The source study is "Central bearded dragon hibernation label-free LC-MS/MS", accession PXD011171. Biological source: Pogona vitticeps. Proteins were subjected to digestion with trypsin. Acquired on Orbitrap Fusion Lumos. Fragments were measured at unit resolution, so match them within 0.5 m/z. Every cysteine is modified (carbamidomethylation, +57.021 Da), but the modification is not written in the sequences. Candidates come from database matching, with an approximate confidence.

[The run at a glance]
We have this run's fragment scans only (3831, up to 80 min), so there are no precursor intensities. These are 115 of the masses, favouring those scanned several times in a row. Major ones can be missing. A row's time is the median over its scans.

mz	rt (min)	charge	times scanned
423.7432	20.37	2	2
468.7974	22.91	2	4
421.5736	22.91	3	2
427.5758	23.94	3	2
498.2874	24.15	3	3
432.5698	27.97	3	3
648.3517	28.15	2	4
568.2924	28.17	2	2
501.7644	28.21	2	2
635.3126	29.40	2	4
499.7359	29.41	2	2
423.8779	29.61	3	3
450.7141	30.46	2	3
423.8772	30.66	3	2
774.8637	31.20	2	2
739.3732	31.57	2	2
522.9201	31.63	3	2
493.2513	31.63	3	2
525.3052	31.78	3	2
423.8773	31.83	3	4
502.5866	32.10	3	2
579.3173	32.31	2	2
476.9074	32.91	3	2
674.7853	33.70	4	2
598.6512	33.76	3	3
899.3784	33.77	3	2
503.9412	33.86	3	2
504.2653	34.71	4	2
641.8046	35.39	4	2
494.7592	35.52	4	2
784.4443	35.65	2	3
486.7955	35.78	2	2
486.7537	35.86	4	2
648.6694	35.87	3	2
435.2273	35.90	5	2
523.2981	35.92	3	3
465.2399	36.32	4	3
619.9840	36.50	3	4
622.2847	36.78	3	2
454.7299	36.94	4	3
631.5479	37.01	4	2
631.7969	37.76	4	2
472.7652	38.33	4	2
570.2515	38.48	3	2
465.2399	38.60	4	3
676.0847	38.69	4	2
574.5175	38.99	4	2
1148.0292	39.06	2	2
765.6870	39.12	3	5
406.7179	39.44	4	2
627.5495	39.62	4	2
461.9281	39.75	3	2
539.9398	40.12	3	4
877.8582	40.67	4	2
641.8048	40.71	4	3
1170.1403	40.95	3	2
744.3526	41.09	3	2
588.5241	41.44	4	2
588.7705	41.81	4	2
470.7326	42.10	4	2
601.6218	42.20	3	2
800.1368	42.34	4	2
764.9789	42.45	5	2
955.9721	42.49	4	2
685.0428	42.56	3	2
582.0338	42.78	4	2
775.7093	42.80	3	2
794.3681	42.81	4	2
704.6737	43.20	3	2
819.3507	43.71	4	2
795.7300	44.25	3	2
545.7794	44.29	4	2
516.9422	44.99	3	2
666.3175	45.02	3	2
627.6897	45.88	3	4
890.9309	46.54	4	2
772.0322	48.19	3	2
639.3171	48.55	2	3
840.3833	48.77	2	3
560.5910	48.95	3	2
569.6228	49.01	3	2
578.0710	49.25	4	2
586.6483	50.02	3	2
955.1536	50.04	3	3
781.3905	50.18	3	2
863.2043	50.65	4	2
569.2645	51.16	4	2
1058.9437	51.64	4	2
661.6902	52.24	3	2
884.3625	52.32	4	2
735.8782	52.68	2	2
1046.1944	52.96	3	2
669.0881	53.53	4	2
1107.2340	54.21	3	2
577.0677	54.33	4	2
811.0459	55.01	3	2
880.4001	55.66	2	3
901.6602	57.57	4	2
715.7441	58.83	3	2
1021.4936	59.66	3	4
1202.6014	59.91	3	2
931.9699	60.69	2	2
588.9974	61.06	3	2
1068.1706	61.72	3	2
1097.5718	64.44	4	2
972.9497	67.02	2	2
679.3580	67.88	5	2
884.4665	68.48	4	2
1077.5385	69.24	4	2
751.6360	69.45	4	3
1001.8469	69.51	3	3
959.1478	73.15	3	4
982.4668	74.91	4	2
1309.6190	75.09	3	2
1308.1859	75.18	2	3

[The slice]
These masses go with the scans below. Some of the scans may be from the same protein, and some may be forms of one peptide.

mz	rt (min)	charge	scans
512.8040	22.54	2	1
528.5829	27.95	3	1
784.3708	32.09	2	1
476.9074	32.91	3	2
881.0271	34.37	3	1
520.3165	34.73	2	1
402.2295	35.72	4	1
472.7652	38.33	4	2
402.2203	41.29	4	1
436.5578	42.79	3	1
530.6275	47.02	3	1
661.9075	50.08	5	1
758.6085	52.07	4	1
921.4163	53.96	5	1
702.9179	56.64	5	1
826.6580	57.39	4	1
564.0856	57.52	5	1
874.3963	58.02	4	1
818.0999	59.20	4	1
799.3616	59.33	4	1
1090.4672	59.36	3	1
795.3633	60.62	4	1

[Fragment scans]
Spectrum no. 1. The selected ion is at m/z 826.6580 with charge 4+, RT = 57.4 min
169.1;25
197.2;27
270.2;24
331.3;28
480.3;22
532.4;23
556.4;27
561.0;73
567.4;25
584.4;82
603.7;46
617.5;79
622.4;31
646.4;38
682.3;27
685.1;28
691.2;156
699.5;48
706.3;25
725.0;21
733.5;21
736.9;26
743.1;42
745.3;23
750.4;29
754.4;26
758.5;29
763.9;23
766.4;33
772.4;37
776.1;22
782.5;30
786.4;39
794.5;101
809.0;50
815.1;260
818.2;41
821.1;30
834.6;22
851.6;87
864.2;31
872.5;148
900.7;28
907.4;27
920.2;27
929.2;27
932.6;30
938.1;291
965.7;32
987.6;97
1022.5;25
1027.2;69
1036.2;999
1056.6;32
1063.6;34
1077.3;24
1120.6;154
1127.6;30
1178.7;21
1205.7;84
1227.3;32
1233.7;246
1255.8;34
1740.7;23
Possible identities: {"TVRQVPLGPDGLPVMDGSSPMGSYTDSIDRR": 0.99}
Source protein: Splicing regulator ARVCF isoform X1 (ARVCF, A0ABM5F324)
Ions assigned: {"331.3": "y_2", "532.4": "b_10^2+", "556.4": "a_5", "561.0": "b_11^2+", "567.4": "b_5-NH3", "584.4": "b_5", "617.5": "b_12^2+", "646.4": "y_5", "691.2": "y_19^3+", "699.5": "y_12^2+", "743.1": "y_13^2+", "794.5": "b_7", "815.1": "y_15^2+", "851.6": "b_8", "872.5": "y_16^2+", "938.1": "y_17^2+", "987.6": "y_18^2+", "1036.2": "y_19^2+", "1063.6": "b_10", "1120.6": "b_11", "1178.7": "y_22^2+", "1205.7": "a_12", "1227.3": "y_23^2+", "1233.7": "b_12", "1255.8": "y_24^2+"}

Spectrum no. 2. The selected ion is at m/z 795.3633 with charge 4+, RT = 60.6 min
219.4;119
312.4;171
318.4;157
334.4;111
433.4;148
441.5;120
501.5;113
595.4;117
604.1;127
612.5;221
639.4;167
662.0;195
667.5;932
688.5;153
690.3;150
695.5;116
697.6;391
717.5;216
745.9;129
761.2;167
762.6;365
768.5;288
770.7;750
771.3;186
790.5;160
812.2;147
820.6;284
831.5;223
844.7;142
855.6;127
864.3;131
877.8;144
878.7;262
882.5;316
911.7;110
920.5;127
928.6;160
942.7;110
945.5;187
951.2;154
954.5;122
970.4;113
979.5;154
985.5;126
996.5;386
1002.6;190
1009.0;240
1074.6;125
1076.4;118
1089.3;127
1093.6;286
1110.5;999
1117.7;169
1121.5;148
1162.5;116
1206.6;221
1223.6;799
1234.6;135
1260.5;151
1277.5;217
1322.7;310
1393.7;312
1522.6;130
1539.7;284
Possible identities: {"IKASEGMNNGCDFDVFAVINNNTPEEHR": 0.99}
Source protein: Protein-glutamine gamma-glutamyltransferase 2 (TGM2, A0ABM5G4V5)
Ions assigned: {"312.4": "y_2", "334.4": "y_5^2+", "612.5": "y_10^2+", "639.4": "b_12^2+", "662.0": "y_11^2+", "667.5": "y_5", "697.6": "y_12^2+", "717.5": "b_7", "768.5": "y_6", "770.7": "b_14^2+", "820.6": "y_14^2+", "831.5": "b_8", "877.8": "y_15^2+", "882.5": "y_7", "942.7": "y_16-H2O^2+", "945.5": "b_9", "985.5": "b_10-NH3", "996.5": "y_8", "1002.6": "b_10", "1009.0": "y_17^2+", "1089.3": "y_18^2+", "1093.6": "y_9-NH3", "1110.5": "y_9", "1117.7": "y_19^2+", "1162.5": "b_11", "1223.6": "y_10", "1260.5": "b_12-NH3", "1277.5": "b_12", "1322.7": "y_11", "1393.7": "y_12", "1539.7": "b_14"}

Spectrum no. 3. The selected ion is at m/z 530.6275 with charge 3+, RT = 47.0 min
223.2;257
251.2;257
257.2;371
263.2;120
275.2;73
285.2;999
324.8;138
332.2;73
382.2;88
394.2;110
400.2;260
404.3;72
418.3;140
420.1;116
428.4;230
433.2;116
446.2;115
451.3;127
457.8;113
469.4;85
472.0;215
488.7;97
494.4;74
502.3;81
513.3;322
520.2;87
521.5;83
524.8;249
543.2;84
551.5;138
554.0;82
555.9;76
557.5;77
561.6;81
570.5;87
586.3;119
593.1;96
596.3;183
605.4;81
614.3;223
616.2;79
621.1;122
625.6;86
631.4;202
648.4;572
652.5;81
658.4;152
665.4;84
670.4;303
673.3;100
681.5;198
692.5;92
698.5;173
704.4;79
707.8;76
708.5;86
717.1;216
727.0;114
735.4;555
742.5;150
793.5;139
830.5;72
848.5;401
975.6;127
Possible identities: {"HIVTYKLSPFEQK": 0.99}
Source protein: Cytochrome b-c1 complex subunit 8 (UQCRQ, A0A6J0TXB8)
Ions assigned: {"223.2": "a_2", "251.2": "b_2", "257.2": "y_2-H2O", "275.2": "y_2", "324.8": "y_5^2+", "332.2": "b_3-H2O", "404.3": "y_3", "428.4": "b_7^2+", "451.3": "b_4", "472.0": "b_8^2+", "524.8": "parent-H2O^3+", "570.5": "y_9^2+", "586.3": "a_5", "596.3": "b_5-H2O", "614.3": "b_5", "621.1": "y_10^2+", "631.4": "y_5-NH3", "648.4": "y_5", "658.4": "b_11^2+", "670.4": "y_11^2+", "727.0": "y_12^2+", "735.4": "y_6", "742.5": "b_6", "830.5": "y_7-H2O", "848.5": "y_7"}

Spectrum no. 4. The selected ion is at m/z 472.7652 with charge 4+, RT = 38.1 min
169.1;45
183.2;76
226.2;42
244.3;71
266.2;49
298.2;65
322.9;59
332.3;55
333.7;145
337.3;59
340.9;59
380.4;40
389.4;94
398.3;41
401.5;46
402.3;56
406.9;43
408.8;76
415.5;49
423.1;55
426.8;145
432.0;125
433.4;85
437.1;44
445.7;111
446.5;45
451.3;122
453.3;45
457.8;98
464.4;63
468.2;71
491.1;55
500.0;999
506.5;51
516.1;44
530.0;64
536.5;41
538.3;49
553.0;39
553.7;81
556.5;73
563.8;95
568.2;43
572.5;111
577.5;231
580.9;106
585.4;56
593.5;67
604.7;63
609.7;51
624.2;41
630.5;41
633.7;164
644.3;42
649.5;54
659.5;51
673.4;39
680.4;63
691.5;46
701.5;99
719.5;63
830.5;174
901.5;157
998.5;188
Possible identities: {"AQHQKSPLPAEEGLKVR": 0.99}
Source protein: Protein-glutamine gamma-glutamyltransferase 2 (TGM2, A0ABM5G4V5)
Ions assigned: {"169.1": "b_3^2+", "183.2": "b_2-NH3", "333.7": "y_9^3+", "337.3": "b_3", "389.4": "b_7^2+", "402.3": "y_3", "445.7": "b_8^2+", "451.3": "y_8^2+", "500.0": "y_9^2+", "530.0": "b_10^2+", "556.5": "y_10^2+", "563.8": "y_15^3+", "572.5": "y_5", "680.4": "b_6", "701.5": "y_6", "830.5": "y_7", "901.5": "y_8", "998.5": "y_9"}

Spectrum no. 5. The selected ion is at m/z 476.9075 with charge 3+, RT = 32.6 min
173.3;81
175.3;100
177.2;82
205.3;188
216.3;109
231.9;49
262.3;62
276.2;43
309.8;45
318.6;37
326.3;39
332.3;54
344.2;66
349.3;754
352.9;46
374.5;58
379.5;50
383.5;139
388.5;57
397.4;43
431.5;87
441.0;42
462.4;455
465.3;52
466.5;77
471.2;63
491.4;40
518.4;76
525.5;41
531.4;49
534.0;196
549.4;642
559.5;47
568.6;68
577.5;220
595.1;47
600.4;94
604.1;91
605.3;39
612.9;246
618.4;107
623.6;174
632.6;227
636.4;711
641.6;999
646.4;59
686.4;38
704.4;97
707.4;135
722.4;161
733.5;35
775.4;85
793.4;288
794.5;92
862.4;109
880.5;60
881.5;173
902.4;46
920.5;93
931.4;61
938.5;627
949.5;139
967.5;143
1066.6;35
Possible identities: no confident match

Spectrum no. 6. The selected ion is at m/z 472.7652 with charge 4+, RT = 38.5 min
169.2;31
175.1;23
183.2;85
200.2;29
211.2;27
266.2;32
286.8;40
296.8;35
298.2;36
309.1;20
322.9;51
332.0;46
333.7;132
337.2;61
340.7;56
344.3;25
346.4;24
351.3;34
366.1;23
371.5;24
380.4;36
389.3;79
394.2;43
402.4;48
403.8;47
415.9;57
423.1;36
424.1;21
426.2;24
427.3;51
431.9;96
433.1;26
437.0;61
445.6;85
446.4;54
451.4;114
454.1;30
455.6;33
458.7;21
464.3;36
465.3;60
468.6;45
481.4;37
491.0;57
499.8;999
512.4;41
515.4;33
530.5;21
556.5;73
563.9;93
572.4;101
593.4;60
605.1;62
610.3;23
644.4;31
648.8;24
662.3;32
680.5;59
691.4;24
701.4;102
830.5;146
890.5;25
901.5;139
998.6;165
Same precursor as scan 4 and at about the same time. Shared peaks include scan 4's y_7, y_8, y_8^2+, y_9, y_9^2+, y_9^3+, y_10^2+ and y_15^3+.
Possible identities: {"AQHQKSPLPAEEGLKVR": 0.99}
Source protein: Protein-glutamine gamma-glutamyltransferase 2 (TGM2, A0ABM5G4V5)
Ions assigned: {"175.1": "y_1", "183.2": "b_2-NH3", "200.2": "b_2", "309.1": "a_3", "333.7": "y_9^3+", "337.2": "b_3", "402.4": "y_3", "445.6": "b_8^2+", "451.4": "y_8^2+", "465.3": "b_4", "499.8": "y_9^2+", "515.4": "y_4", "556.5": "y_10^2+", "563.9": "y_15^3+", "572.4": "y_5", "593.4": "b_5", "605.1": "y_11^2+", "680.5": "b_6", "701.4": "y_6", "830.5": "y_7", "890.5": "b_8", "901.5": "y_8", "998.6": "y_9"}

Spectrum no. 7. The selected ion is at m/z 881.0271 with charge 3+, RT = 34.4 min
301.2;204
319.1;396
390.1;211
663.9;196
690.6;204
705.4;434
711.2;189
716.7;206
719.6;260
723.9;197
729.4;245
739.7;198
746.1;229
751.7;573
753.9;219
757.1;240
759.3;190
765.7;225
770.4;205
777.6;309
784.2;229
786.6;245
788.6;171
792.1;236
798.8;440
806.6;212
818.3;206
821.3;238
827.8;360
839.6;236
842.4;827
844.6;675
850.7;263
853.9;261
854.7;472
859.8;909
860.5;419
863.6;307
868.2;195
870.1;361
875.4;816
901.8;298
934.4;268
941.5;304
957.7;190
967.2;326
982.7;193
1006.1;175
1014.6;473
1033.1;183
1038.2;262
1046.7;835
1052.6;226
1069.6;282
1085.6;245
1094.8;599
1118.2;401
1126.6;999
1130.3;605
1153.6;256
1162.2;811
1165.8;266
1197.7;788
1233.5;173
Possible identities: {"CSAACCEDGKASM(ox)QQVHQCIER": 0.99}
Source protein: Protein FAM136A (FAM136A, A0ABM5EQ42)
Ions assigned: {"301.2": "b_3-H2O", "319.1": "b_3", "390.1": "b_4", "705.4": "y_5", "716.7": "y_11^2+", "751.7": "y_12^2+ or y_18^3+", "798.8": "y_20^3+", "821.3": "b_7-H2O", "827.8": "y_21^3+", "842.4": "y_6", "844.6": "y_14^2+", "875.4": "parent-H2O^3+", "941.5": "y_7", "1033.1": "b_18^2+", "1046.7": "y_17^2+", "1069.6": "y_8", "1126.6": "y_18^2+", "1162.2": "y_19^2+", "1197.7": "y_9 or y_20^2+"}

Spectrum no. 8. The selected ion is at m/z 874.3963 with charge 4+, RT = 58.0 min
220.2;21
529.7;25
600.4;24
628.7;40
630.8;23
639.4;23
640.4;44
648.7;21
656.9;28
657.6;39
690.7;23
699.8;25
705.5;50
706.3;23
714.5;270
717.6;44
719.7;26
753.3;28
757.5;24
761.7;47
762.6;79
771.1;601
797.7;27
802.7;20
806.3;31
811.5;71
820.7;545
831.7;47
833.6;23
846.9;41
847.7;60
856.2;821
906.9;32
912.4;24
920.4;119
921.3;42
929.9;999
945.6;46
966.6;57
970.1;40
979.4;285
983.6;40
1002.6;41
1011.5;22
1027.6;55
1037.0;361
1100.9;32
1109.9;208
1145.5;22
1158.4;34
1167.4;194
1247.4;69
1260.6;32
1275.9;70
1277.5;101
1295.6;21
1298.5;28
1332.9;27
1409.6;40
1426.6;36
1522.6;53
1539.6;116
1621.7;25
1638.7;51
Compared with scan 2, this peptide measures about 316.13 Da heavier. Shared peaks include scan 2's b_9, b_10, b_12 and b_12^2+. Moved by the same mass, divided by the ion's charge: scan 2's y_9 to 1426.6 (y_11 here), y_17^2+ to 1167.4 (y_19^2+ here).
Possible identities: {"IKASEGMNNGCDFDVFAVINNNTPEEHRCR": 0.99}
Source protein: Protein-glutamine gamma-glutamyltransferase 2 (TGM2, A0ABM5G4V5)
Ions assigned: {"639.4": "b_12^2+", "656.9": "y_10^2+", "757.5": "y_5", "945.6": "b_9", "1002.6": "b_10", "1109.9": "y_18^2+", "1145.5": "b_11-NH3", "1167.4": "y_19^2+", "1260.6": "b_12-NH3", "1277.5": "b_12", "1295.6": "y_10-NH3", "1332.9": "y_22^2+", "1409.6": "y_11-NH3", "1426.6": "y_11", "1539.6": "y_12 or b_14"}

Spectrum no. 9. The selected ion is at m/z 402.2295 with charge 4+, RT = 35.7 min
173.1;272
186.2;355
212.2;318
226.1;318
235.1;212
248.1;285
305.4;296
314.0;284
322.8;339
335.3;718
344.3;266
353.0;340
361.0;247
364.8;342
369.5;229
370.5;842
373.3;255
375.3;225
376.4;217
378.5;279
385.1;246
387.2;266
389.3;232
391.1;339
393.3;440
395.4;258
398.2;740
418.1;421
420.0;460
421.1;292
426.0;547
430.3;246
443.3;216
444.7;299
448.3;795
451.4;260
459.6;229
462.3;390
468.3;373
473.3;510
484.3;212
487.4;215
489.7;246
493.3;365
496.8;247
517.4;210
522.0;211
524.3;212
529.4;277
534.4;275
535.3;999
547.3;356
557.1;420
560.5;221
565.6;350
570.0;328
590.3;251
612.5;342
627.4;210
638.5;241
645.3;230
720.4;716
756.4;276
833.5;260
Possible identities: {"KTTHASFIGKSISTK": 0.99}
Source protein: Protein-glutamine gamma-glutamyltransferase 2 (TGM2, A0ABM5G4V5)
Ions assigned: {"212.2": "b_2-H2O", "248.1": "y_2", "314.0": "b_6^2+", "335.3": "y_3", "361.0": "y_7^2+", "387.2": "b_7^2+ or b_11^3+", "426.0": "y_12^3+", "430.3": "y_4-H2O", "448.3": "y_4", "468.3": "b_4", "534.4": "y_10^2+", "535.3": "y_5", "570.0": "y_11^2+", "627.4": "b_12-H2O^2+", "638.5": "y_12^2+", "720.4": "y_7", "833.5": "y_8"}

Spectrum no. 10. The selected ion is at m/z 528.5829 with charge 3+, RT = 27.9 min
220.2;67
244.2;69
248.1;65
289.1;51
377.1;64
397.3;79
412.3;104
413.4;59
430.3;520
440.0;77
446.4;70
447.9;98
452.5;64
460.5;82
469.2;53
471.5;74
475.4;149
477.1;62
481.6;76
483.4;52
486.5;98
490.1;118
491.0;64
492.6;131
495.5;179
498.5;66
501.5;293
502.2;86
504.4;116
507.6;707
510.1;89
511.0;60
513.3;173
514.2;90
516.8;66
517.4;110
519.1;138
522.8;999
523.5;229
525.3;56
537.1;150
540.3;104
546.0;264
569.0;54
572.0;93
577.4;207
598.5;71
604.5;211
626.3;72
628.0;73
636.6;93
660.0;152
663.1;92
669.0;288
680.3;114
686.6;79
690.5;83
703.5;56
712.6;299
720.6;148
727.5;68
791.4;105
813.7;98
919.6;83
Possible identities: {"CSECKKTIM(ox)PGTR": 0.99}
Source protein: Four and a half LIM domains protein 2 (FHL2, A0A6J0STJ7)
Ions assigned: {"220.2": "a_2", "248.1": "b_2", "377.1": "b_3", "430.3": "y_4", "447.9": "b_7^2+", "460.5": "y_8^2+", "495.5": "b_8-H2O^2+", "504.4": "b_8^2+", "522.8": "parent-H2O^3+", "537.1": "b_4", "577.4": "y_5", "604.5": "y_10^2+", "626.3": "b_10^2+", "669.0": "y_11^2+", "690.5": "y_6", "712.6": "y_12^2+", "791.4": "y_7", "919.6": "y_8"}

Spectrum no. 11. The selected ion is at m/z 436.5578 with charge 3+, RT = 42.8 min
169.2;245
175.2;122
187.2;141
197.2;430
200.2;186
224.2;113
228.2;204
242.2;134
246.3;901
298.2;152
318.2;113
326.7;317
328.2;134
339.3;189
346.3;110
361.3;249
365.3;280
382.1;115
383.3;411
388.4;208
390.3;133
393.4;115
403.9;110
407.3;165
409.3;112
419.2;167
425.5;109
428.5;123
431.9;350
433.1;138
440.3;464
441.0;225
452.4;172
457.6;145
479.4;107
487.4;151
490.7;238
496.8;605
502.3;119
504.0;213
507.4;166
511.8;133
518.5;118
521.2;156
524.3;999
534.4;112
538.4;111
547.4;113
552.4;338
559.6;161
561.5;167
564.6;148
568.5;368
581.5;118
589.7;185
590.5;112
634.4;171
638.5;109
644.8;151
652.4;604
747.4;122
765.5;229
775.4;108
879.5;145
Possible identities: {"EGELNLKYDAR": 0.99}
Source protein: Protein-glutamine gamma-glutamyltransferase 2 (TGM2, A0ABM5G4V5)
Ions assigned: {"169.2": "b_2-H2O", "175.2": "y_1", "187.2": "b_2", "228.2": "y_2-H2O", "246.3": "y_2", "298.2": "b_3-H2O", "326.7": "y_5^2+", "361.3": "y_3", "383.3": "y_6^2+", "440.3": "y_7^2+", "496.8": "y_8^2+", "524.3": "y_4", "561.5": "y_9^2+", "652.4": "y_5", "765.5": "y_6", "879.5": "y_7"}

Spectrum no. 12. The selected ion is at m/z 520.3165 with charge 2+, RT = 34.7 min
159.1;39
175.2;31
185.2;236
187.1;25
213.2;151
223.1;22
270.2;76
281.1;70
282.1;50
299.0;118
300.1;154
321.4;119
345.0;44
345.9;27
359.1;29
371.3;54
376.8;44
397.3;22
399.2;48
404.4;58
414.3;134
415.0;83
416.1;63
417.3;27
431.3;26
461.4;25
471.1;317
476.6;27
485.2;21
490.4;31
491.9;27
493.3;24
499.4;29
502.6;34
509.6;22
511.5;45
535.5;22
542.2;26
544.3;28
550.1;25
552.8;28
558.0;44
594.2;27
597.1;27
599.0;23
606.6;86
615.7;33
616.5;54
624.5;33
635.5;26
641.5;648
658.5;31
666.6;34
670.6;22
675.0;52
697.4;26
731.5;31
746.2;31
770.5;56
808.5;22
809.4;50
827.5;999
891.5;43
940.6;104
Possible identities: {"VLGEPIQKR": 0.99}
Source protein: Protein-glutamine gamma-glutamyltransferase 2 (TGM2, A0ABM5G4V5)
Ions assigned: {"175.2": "y_1", "185.2": "a_2", "213.2": "b_2", "270.2": "b_3", "321.4": "y_5^2+", "399.2": "b_4", "414.3": "y_3-NH3 or y_7^2+", "431.3": "y_3", "471.1": "y_8^2+", "544.3": "y_4", "624.5": "y_5-NH3", "641.5": "y_5", "770.5": "y_6", "809.4": "y_7-H2O", "827.5": "y_7", "940.6": "y_8"}

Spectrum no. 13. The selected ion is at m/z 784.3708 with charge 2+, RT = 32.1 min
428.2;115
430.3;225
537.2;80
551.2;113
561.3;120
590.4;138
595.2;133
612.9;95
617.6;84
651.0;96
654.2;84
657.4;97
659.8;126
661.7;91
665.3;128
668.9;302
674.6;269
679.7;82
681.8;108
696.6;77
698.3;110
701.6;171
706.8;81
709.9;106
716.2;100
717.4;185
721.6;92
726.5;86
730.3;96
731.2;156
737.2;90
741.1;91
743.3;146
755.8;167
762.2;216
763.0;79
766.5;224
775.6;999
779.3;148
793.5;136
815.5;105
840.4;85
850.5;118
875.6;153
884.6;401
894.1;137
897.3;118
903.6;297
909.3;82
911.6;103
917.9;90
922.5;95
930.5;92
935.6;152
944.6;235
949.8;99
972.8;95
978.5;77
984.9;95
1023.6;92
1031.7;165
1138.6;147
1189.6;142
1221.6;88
Against scan 10, the neutral mass is about 16.00 Da lighter. Recurring here: scan 10's b_4 and y_4. Moved by the same mass: that scan's y_5 to 561.3, y_6 to 674.6, y_8 to 903.6.
Possible identities: {"CSECKKTIMPGTR": 0.99}
Source protein: Four and a half LIM domains protein 2 (FHL2, A0A6J0STJ7)
Ions assigned: {"430.3": "y_4", "537.2": "b_4", "561.3": "y_5", "665.3": "b_5", "674.6": "y_6", "793.5": "b_6", "903.6": "y_8", "1031.7": "y_9", "1138.6": "b_9"}

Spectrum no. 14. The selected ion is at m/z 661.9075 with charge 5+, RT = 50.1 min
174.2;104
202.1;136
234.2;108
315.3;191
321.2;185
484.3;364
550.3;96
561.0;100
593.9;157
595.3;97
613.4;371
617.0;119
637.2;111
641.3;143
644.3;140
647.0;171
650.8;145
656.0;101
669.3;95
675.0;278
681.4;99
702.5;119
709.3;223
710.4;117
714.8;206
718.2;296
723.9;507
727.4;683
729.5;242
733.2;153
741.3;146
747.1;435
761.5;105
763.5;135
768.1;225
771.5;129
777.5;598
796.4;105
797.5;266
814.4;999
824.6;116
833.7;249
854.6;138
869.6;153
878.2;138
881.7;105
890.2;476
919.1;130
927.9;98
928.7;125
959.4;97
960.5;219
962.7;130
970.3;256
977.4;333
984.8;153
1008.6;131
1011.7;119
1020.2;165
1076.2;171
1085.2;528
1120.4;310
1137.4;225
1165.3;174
Possible identities: {"NSLVDKPFAAKEDHLLCTECYSNEYSSK": 0.99}
Source protein: Four and a half LIM domains protein 2 (FHL2, A0A6J0STJ7)
Ions assigned: {"174.2": "a_2", "202.1": "b_2", "234.2": "y_2", "315.3": "b_3", "321.2": "y_3", "484.3": "y_4", "595.3": "y_5-H2O", "613.4": "y_5", "723.9": "b_19^3+", "727.4": "y_6", "768.1": "b_14-H2O^2+", "796.4": "y_7-H2O", "814.4": "y_7", "824.6": "b_15-H2O^2+", "833.7": "b_15^2+", "890.2": "b_16^2+", "970.3": "b_17^2+", "977.4": "y_8", "1011.7": "b_18-H2O^2+", "1076.2": "b_19-H2O^2+", "1085.2": "b_19^2+", "1120.4": "y_9-NH3", "1137.4": "y_9", "1165.3": "b_20^2+"}

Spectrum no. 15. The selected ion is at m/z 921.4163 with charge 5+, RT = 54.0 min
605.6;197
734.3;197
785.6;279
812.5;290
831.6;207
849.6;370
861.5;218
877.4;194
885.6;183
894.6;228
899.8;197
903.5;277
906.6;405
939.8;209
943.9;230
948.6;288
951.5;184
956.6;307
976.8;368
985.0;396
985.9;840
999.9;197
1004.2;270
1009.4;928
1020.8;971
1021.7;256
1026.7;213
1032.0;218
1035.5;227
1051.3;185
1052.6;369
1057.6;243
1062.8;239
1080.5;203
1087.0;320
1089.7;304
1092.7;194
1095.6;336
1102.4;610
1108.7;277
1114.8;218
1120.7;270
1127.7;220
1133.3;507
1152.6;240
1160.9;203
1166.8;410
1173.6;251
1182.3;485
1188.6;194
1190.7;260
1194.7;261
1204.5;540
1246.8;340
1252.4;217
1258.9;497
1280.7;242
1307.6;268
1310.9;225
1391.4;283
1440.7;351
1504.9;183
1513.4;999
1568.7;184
Possible identities: {"QLQGQQFYNVDEKPFCEECYAGTLEKCCVCKQTITDR": 0.99}
Source protein: Zyxin (ZYX, A0A6J0VI19)
Ions assigned: {"831.6": "y_20^3+", "849.6": "y_13^2+", "861.5": "y_7", "956.6": "y_15^2+", "976.8": "y_23^3+", "985.0": "y_16^2+", "1009.4": "y_24^3+", "1102.4": "y_18^2+", "1108.7": "b_27^3+", "1120.7": "y_9", "1133.3": "y_27^3+", "1182.3": "y_19^2+", "1188.6": "b_10-H2O", "1204.5": "y_29^3+", "1246.8": "y_20^2+", "1258.9": "y_30^3+", "1280.7": "y_10", "1391.4": "y_22^2+", "1440.7": "y_11", "1513.4": "y_24^2+", "1568.7": "y_12"}

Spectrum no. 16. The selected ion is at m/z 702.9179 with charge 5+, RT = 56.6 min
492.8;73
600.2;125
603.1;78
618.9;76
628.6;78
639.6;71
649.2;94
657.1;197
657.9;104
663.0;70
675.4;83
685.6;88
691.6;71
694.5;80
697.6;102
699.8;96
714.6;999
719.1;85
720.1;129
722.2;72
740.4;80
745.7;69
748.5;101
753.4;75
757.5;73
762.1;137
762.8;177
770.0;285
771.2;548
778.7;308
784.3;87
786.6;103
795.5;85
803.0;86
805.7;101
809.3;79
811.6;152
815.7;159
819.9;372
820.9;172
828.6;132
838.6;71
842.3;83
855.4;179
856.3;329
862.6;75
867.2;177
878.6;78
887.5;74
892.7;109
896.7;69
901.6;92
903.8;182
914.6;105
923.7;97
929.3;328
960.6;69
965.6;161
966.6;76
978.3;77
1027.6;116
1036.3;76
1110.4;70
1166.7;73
Possible identities: {"IKASEGM(ox)NNGCDFDVFAVINNNTPEEHRCR": 0.90}
Source protein: Protein-glutamine gamma-glutamyltransferase 2 (TGM2, A0ABM5G4V5)
Ions assigned: {"740.4": "y_5-NH3 or y_18^3+", "757.5": "y_5", "778.7": "y_19^3+ or b_14^2+", "819.9": "y_13^2+", "855.4": "y_14^2+", "901.6": "b_16^2+", "929.3": "y_15^2+", "1036.3": "y_17^2+"}

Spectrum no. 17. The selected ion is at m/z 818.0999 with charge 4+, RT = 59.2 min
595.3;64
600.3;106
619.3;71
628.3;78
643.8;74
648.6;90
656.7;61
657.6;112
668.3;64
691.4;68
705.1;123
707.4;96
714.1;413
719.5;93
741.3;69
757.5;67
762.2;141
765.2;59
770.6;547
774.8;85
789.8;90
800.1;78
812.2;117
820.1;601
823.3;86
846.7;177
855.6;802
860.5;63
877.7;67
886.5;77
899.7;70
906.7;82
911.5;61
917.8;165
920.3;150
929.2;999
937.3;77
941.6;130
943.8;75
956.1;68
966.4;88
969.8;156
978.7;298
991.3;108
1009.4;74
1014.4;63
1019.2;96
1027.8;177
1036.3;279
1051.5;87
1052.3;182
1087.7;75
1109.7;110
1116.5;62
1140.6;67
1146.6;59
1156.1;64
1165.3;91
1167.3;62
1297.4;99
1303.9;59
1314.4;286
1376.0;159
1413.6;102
Compared with scan 16, this peptide measures about 241.18 Da lighter. Shared peaks include that scan's y_5, y_13^2+, y_14^2+ and y_15^2+.
Possible identities: {"ASEGM(ox)NNGCDFDVFAVINNNTPEEHRCR": 0.90}
Source protein: Protein-glutamine gamma-glutamyltransferase 2 (TGM2, A0ABM5G4V5)
Ions assigned: {"628.3": "y_4", "714.1": "y_11^2+", "757.5": "y_5", "770.6": "y_12^2+", "820.1": "y_13^2+", "855.6": "y_14^2+", "886.5": "y_6", "920.3": "b_9-NH3 or y_15-H2O^2+", "929.2": "y_15^2+", "937.3": "b_9", "966.4": "y_7-NH3", "978.7": "y_16^2+", "1036.3": "y_17^2+ or b_19^2+", "1052.3": "b_10", "1109.7": "y_18^2+", "1167.3": "y_19^2+", "1297.4": "b_12-NH3", "1314.4": "b_12", "1413.6": "b_13"}

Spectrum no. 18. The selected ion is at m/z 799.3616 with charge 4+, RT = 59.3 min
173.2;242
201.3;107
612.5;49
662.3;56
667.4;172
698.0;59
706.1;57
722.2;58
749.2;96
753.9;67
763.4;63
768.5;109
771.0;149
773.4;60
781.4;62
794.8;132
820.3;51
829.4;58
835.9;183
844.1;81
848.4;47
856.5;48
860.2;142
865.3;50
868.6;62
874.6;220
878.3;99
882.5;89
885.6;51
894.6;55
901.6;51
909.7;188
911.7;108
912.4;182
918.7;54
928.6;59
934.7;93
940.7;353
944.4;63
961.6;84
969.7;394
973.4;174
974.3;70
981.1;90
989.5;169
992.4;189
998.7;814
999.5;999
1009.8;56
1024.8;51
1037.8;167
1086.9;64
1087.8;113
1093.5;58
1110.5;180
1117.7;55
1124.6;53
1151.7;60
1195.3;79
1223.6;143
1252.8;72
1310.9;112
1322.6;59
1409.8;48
Compared with scan 2, the neutral mass is about 15.99 Da heavier. The peaks in common include scan 2's y_6, y_7, y_9, y_10, y_10^2+, y_11, y_15^2+ and y_19^2+.
Possible identities: {"IKASEGM(ox)NNGCDFDVFAVINNNTPEEHR": 0.90}
Source protein: Protein-glutamine gamma-glutamyltransferase 2 (TGM2, A0ABM5G4V5)
Ions assigned: {"612.5": "y_10^2+", "667.4": "y_5", "768.5": "y_6", "771.0": "y_13^2+", "829.4": "b_8-H2O", "878.3": "y_15^2+", "882.5": "y_7", "901.6": "b_16^2+", "944.4": "b_9-NH3", "961.6": "b_9 or y_25^3+", "1093.5": "y_9-NH3", "1110.5": "y_9", "1117.7": "y_19^2+", "1223.6": "y_10", "1322.6": "y_11"}

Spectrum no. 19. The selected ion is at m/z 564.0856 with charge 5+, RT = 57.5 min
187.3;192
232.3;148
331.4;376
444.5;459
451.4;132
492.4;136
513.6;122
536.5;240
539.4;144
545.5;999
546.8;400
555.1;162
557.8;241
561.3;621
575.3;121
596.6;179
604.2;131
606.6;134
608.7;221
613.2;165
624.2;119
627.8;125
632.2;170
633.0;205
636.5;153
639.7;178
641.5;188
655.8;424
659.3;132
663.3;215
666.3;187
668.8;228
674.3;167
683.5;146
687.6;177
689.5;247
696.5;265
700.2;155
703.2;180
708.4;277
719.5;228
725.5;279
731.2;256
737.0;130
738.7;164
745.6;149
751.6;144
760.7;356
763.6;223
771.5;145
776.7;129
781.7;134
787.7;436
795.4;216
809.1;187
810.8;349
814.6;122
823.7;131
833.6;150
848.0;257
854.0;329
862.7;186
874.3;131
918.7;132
Possible identities: {"AGEEAAEHQFTGIKKYFNSYTLVGR": 0.99}
Source protein: Up-regulated during skeletal muscle growth protein 5 (USMG5, A0A6J0T7P9)
Ions assigned: {"232.3": "y_2", "331.4": "y_3", "444.5": "y_4", "545.5": "y_5", "708.4": "y_6", "738.7": "y_12^2+", "795.4": "b_8 or y_7", "823.7": "y_14^2+", "854.0": "y_22^3+", "874.3": "y_15^2+"}

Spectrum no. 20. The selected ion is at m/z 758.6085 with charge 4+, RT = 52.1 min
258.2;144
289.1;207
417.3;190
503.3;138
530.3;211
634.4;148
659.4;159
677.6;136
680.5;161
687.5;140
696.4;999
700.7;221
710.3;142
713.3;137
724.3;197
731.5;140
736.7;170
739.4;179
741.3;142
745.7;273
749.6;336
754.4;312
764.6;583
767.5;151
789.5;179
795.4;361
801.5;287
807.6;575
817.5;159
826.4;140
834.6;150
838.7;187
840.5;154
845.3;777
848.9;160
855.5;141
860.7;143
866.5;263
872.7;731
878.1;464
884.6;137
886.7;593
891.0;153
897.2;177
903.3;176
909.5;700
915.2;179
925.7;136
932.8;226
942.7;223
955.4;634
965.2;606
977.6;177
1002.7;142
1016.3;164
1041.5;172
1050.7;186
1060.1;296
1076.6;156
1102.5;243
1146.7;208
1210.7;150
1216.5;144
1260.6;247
Possible identities: {"CQQPIGTKSFIPKDSQNFCVPCYEK": 0.99}
Source protein: Four and a half LIM domains protein 2 (FHL2, A0A6J0STJ7)
Ions assigned: {"258.2": "y_2-H2O", "289.1": "b_2", "417.3": "b_3", "696.4": "y_5", "754.4": "parent-H2O^4+", "767.5": "b_7-H2O", "795.4": "y_6", "872.7": "y_22^3+", "886.7": "y_14^2+", "955.4": "y_7", "1060.1": "y_17^2+", "1102.5": "y_8", "1216.5": "y_9", "1260.6": "b_11"}

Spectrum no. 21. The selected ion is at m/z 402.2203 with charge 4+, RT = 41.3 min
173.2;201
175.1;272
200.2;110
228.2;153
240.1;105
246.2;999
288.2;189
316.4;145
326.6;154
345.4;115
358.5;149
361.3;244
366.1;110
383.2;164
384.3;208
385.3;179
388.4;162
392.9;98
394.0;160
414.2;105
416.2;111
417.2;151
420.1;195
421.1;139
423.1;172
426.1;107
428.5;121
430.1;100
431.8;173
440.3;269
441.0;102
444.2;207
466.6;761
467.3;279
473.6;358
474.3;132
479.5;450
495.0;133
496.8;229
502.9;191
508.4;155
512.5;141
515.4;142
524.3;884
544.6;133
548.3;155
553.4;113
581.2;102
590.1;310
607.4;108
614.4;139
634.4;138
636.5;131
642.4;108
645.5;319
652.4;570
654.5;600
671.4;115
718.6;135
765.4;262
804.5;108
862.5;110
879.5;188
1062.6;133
Compared with scan 11, this peptide measures about 298.20 Da heavier. Shared peaks include that scan's y_3, y_4, y_5, y_6, y_6^2+, y_7, y_7^2+ and y_8^2+.
Possible identities: {"AVKEGELNLKYDAR": 0.99}
Source protein: Protein-glutamine gamma-glutamyltransferase 2 (TGM2, A0ABM5G4V5)
Ions assigned: {"175.1": "y_1", "228.2": "y_2-H2O", "246.2": "y_2", "361.3": "y_3", "383.2": "y_6^2+", "440.3": "y_7^2+", "467.3": "b_5-H2O", "479.5": "y_12^3+", "496.8": "y_8^2+", "524.3": "y_4", "590.1": "y_10^2+", "614.4": "b_6", "634.4": "y_5-H2O", "645.5": "y_11-H2O^2+", "652.4": "y_5", "654.5": "y_11^2+", "718.6": "y_12^2+", "765.4": "y_6", "862.5": "y_7-NH3", "879.5": "y_7"}

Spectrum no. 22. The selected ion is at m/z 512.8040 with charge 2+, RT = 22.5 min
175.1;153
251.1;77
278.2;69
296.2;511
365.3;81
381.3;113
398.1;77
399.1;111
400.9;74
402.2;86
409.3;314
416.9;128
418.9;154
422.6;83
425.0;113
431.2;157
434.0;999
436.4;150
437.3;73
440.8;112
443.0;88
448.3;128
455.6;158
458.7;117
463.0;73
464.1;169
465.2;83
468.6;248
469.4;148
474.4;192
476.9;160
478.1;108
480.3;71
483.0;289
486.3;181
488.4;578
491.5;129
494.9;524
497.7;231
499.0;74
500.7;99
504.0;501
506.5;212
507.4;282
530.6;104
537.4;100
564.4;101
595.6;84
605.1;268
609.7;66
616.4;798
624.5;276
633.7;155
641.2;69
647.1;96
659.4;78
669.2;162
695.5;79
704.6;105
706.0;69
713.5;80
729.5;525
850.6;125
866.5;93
Possible identities: {"ASHLRTLAR": 0.70}
Source protein: Uncharacterized protein isoform X1 (LOC110082536, A0ABM5GM39), if the peptide is right
Ions assigned: {"175.1": "y_1", "278.2": "b_3-H2O", "296.2": "b_3", "365.3": "y_6^2+", "409.3": "b_4", "434.0": "y_7^2+", "504.0": "parent-H2O^2+", "537.4": "a_5", "616.4": "y_5", "729.5": "y_6", "850.6": "b_8", "866.5": "y_7"}

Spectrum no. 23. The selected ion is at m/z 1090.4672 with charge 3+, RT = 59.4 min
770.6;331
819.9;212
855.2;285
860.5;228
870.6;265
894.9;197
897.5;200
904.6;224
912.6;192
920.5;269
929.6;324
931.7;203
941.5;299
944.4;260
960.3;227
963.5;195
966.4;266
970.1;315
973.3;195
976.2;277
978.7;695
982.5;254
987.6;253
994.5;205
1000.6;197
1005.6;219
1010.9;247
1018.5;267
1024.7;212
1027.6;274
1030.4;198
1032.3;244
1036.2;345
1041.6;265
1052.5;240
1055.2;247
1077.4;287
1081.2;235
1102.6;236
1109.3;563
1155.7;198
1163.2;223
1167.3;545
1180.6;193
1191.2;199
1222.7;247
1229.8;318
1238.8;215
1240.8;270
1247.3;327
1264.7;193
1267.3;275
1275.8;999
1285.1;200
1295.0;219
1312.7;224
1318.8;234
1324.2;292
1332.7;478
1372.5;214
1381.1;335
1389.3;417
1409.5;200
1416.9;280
The same neutral mass as scan 17, in a different charge state and at about the same time. Shared peaks include scan 17's y_12^2+, y_16^2+, y_18^2+ and y_19^2+.
Possible identities: {"ASEGM(ox)NNGCDFDVFAVINNNTPEEHRCR": 0.90}
Source protein: Protein-glutamine gamma-glutamyltransferase 2 (TGM2, A0ABM5G4V5)
Ions assigned: {"770.6": "y_12^2+", "978.7": "y_16^2+", "1036.2": "y_17^2+", "1109.3": "y_18^2+", "1167.3": "y_19^2+", "1247.3": "y_20^2+", "1275.8": "y_21^2+", "1312.7": "y_10 or b_24-H2O^2+", "1332.7": "y_22^2+"}

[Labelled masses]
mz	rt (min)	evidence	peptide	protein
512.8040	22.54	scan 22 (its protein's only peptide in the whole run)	ASHLRTLAR (uncertain)	Uncharacterized protein isoform X1 (A0ABM5GM39), if the peptide is right (rests on one peptide)
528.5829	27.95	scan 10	CSECKKTIM(ox)PGTR	FHL2
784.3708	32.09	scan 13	CSECKKTIMPGTR	FHL2
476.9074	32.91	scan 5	unassigned	-
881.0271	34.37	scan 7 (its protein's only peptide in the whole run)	CSAACCEDGKASM(ox)QQVHQCIER	FAM136A (rests on one peptide)
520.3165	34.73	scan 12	VLGEPIQKR	TGM2
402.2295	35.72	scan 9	KTTHASFIGKSISTK	TGM2
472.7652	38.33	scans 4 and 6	AQHQKSPLPAEEGLKVR	TGM2
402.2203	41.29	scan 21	AVKEGELNLKYDAR	TGM2
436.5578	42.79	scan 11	EGELNLKYDAR	TGM2
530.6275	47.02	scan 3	HIVTYKLSPFEQK	UQCRQ
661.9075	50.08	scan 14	NSLVDKPFAAKEDHLLCTECYSNEYSSK	FHL2
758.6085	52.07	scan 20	CQQPIGTKSFIPKDSQNFCVPCYEK	FHL2
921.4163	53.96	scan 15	QLQGQQFYNVDEKPFCEECYAGTLEKCCVCKQTITDR	ZYX
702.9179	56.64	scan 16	IKASEGM(ox)NNGCDFDVFAVINNNTPEEHRCR	TGM2
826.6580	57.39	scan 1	TVRQVPLGPDGLPVMDGSSPMGSYTDSIDRR	ARVCF
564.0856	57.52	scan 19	AGEEAAEHQFTGIKKYFNSYTLVGR	USMG5
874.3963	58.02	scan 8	IKASEGMNNGCDFDVFAVINNNTPEEHRCR	TGM2
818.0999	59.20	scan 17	ASEGM(ox)NNGCDFDVFAVINNNTPEEHRCR	TGM2
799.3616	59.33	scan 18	IKASEGM(ox)NNGCDFDVFAVINNNTPEEHR	TGM2
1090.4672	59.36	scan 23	ASEGM(ox)NNGCDFDVFAVINNNTPEEHRCR	TGM2
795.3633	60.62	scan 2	IKASEGMNNGCDFDVFAVINNNTPEEHR	TGM2

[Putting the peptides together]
- Scans 2, 4, 6, 8, 9, 11, 12, 16, 17, 18, 21 and 23: 8 peptides of Protein-glutamine gamma-glutamyltransferase 2 (TGM2, A0ABM5G4V5). These scans cover residues 378-391, 414-428, 458-504 and 591-599 of its 687 residues.
- Scans 10, 13, 14 and 20: 3 peptides of Four and a half LIM domains protein 2 (FHL2, A0A6J0STJ7). These scans cover residues 73-113 and 132-156 of its 279 residues.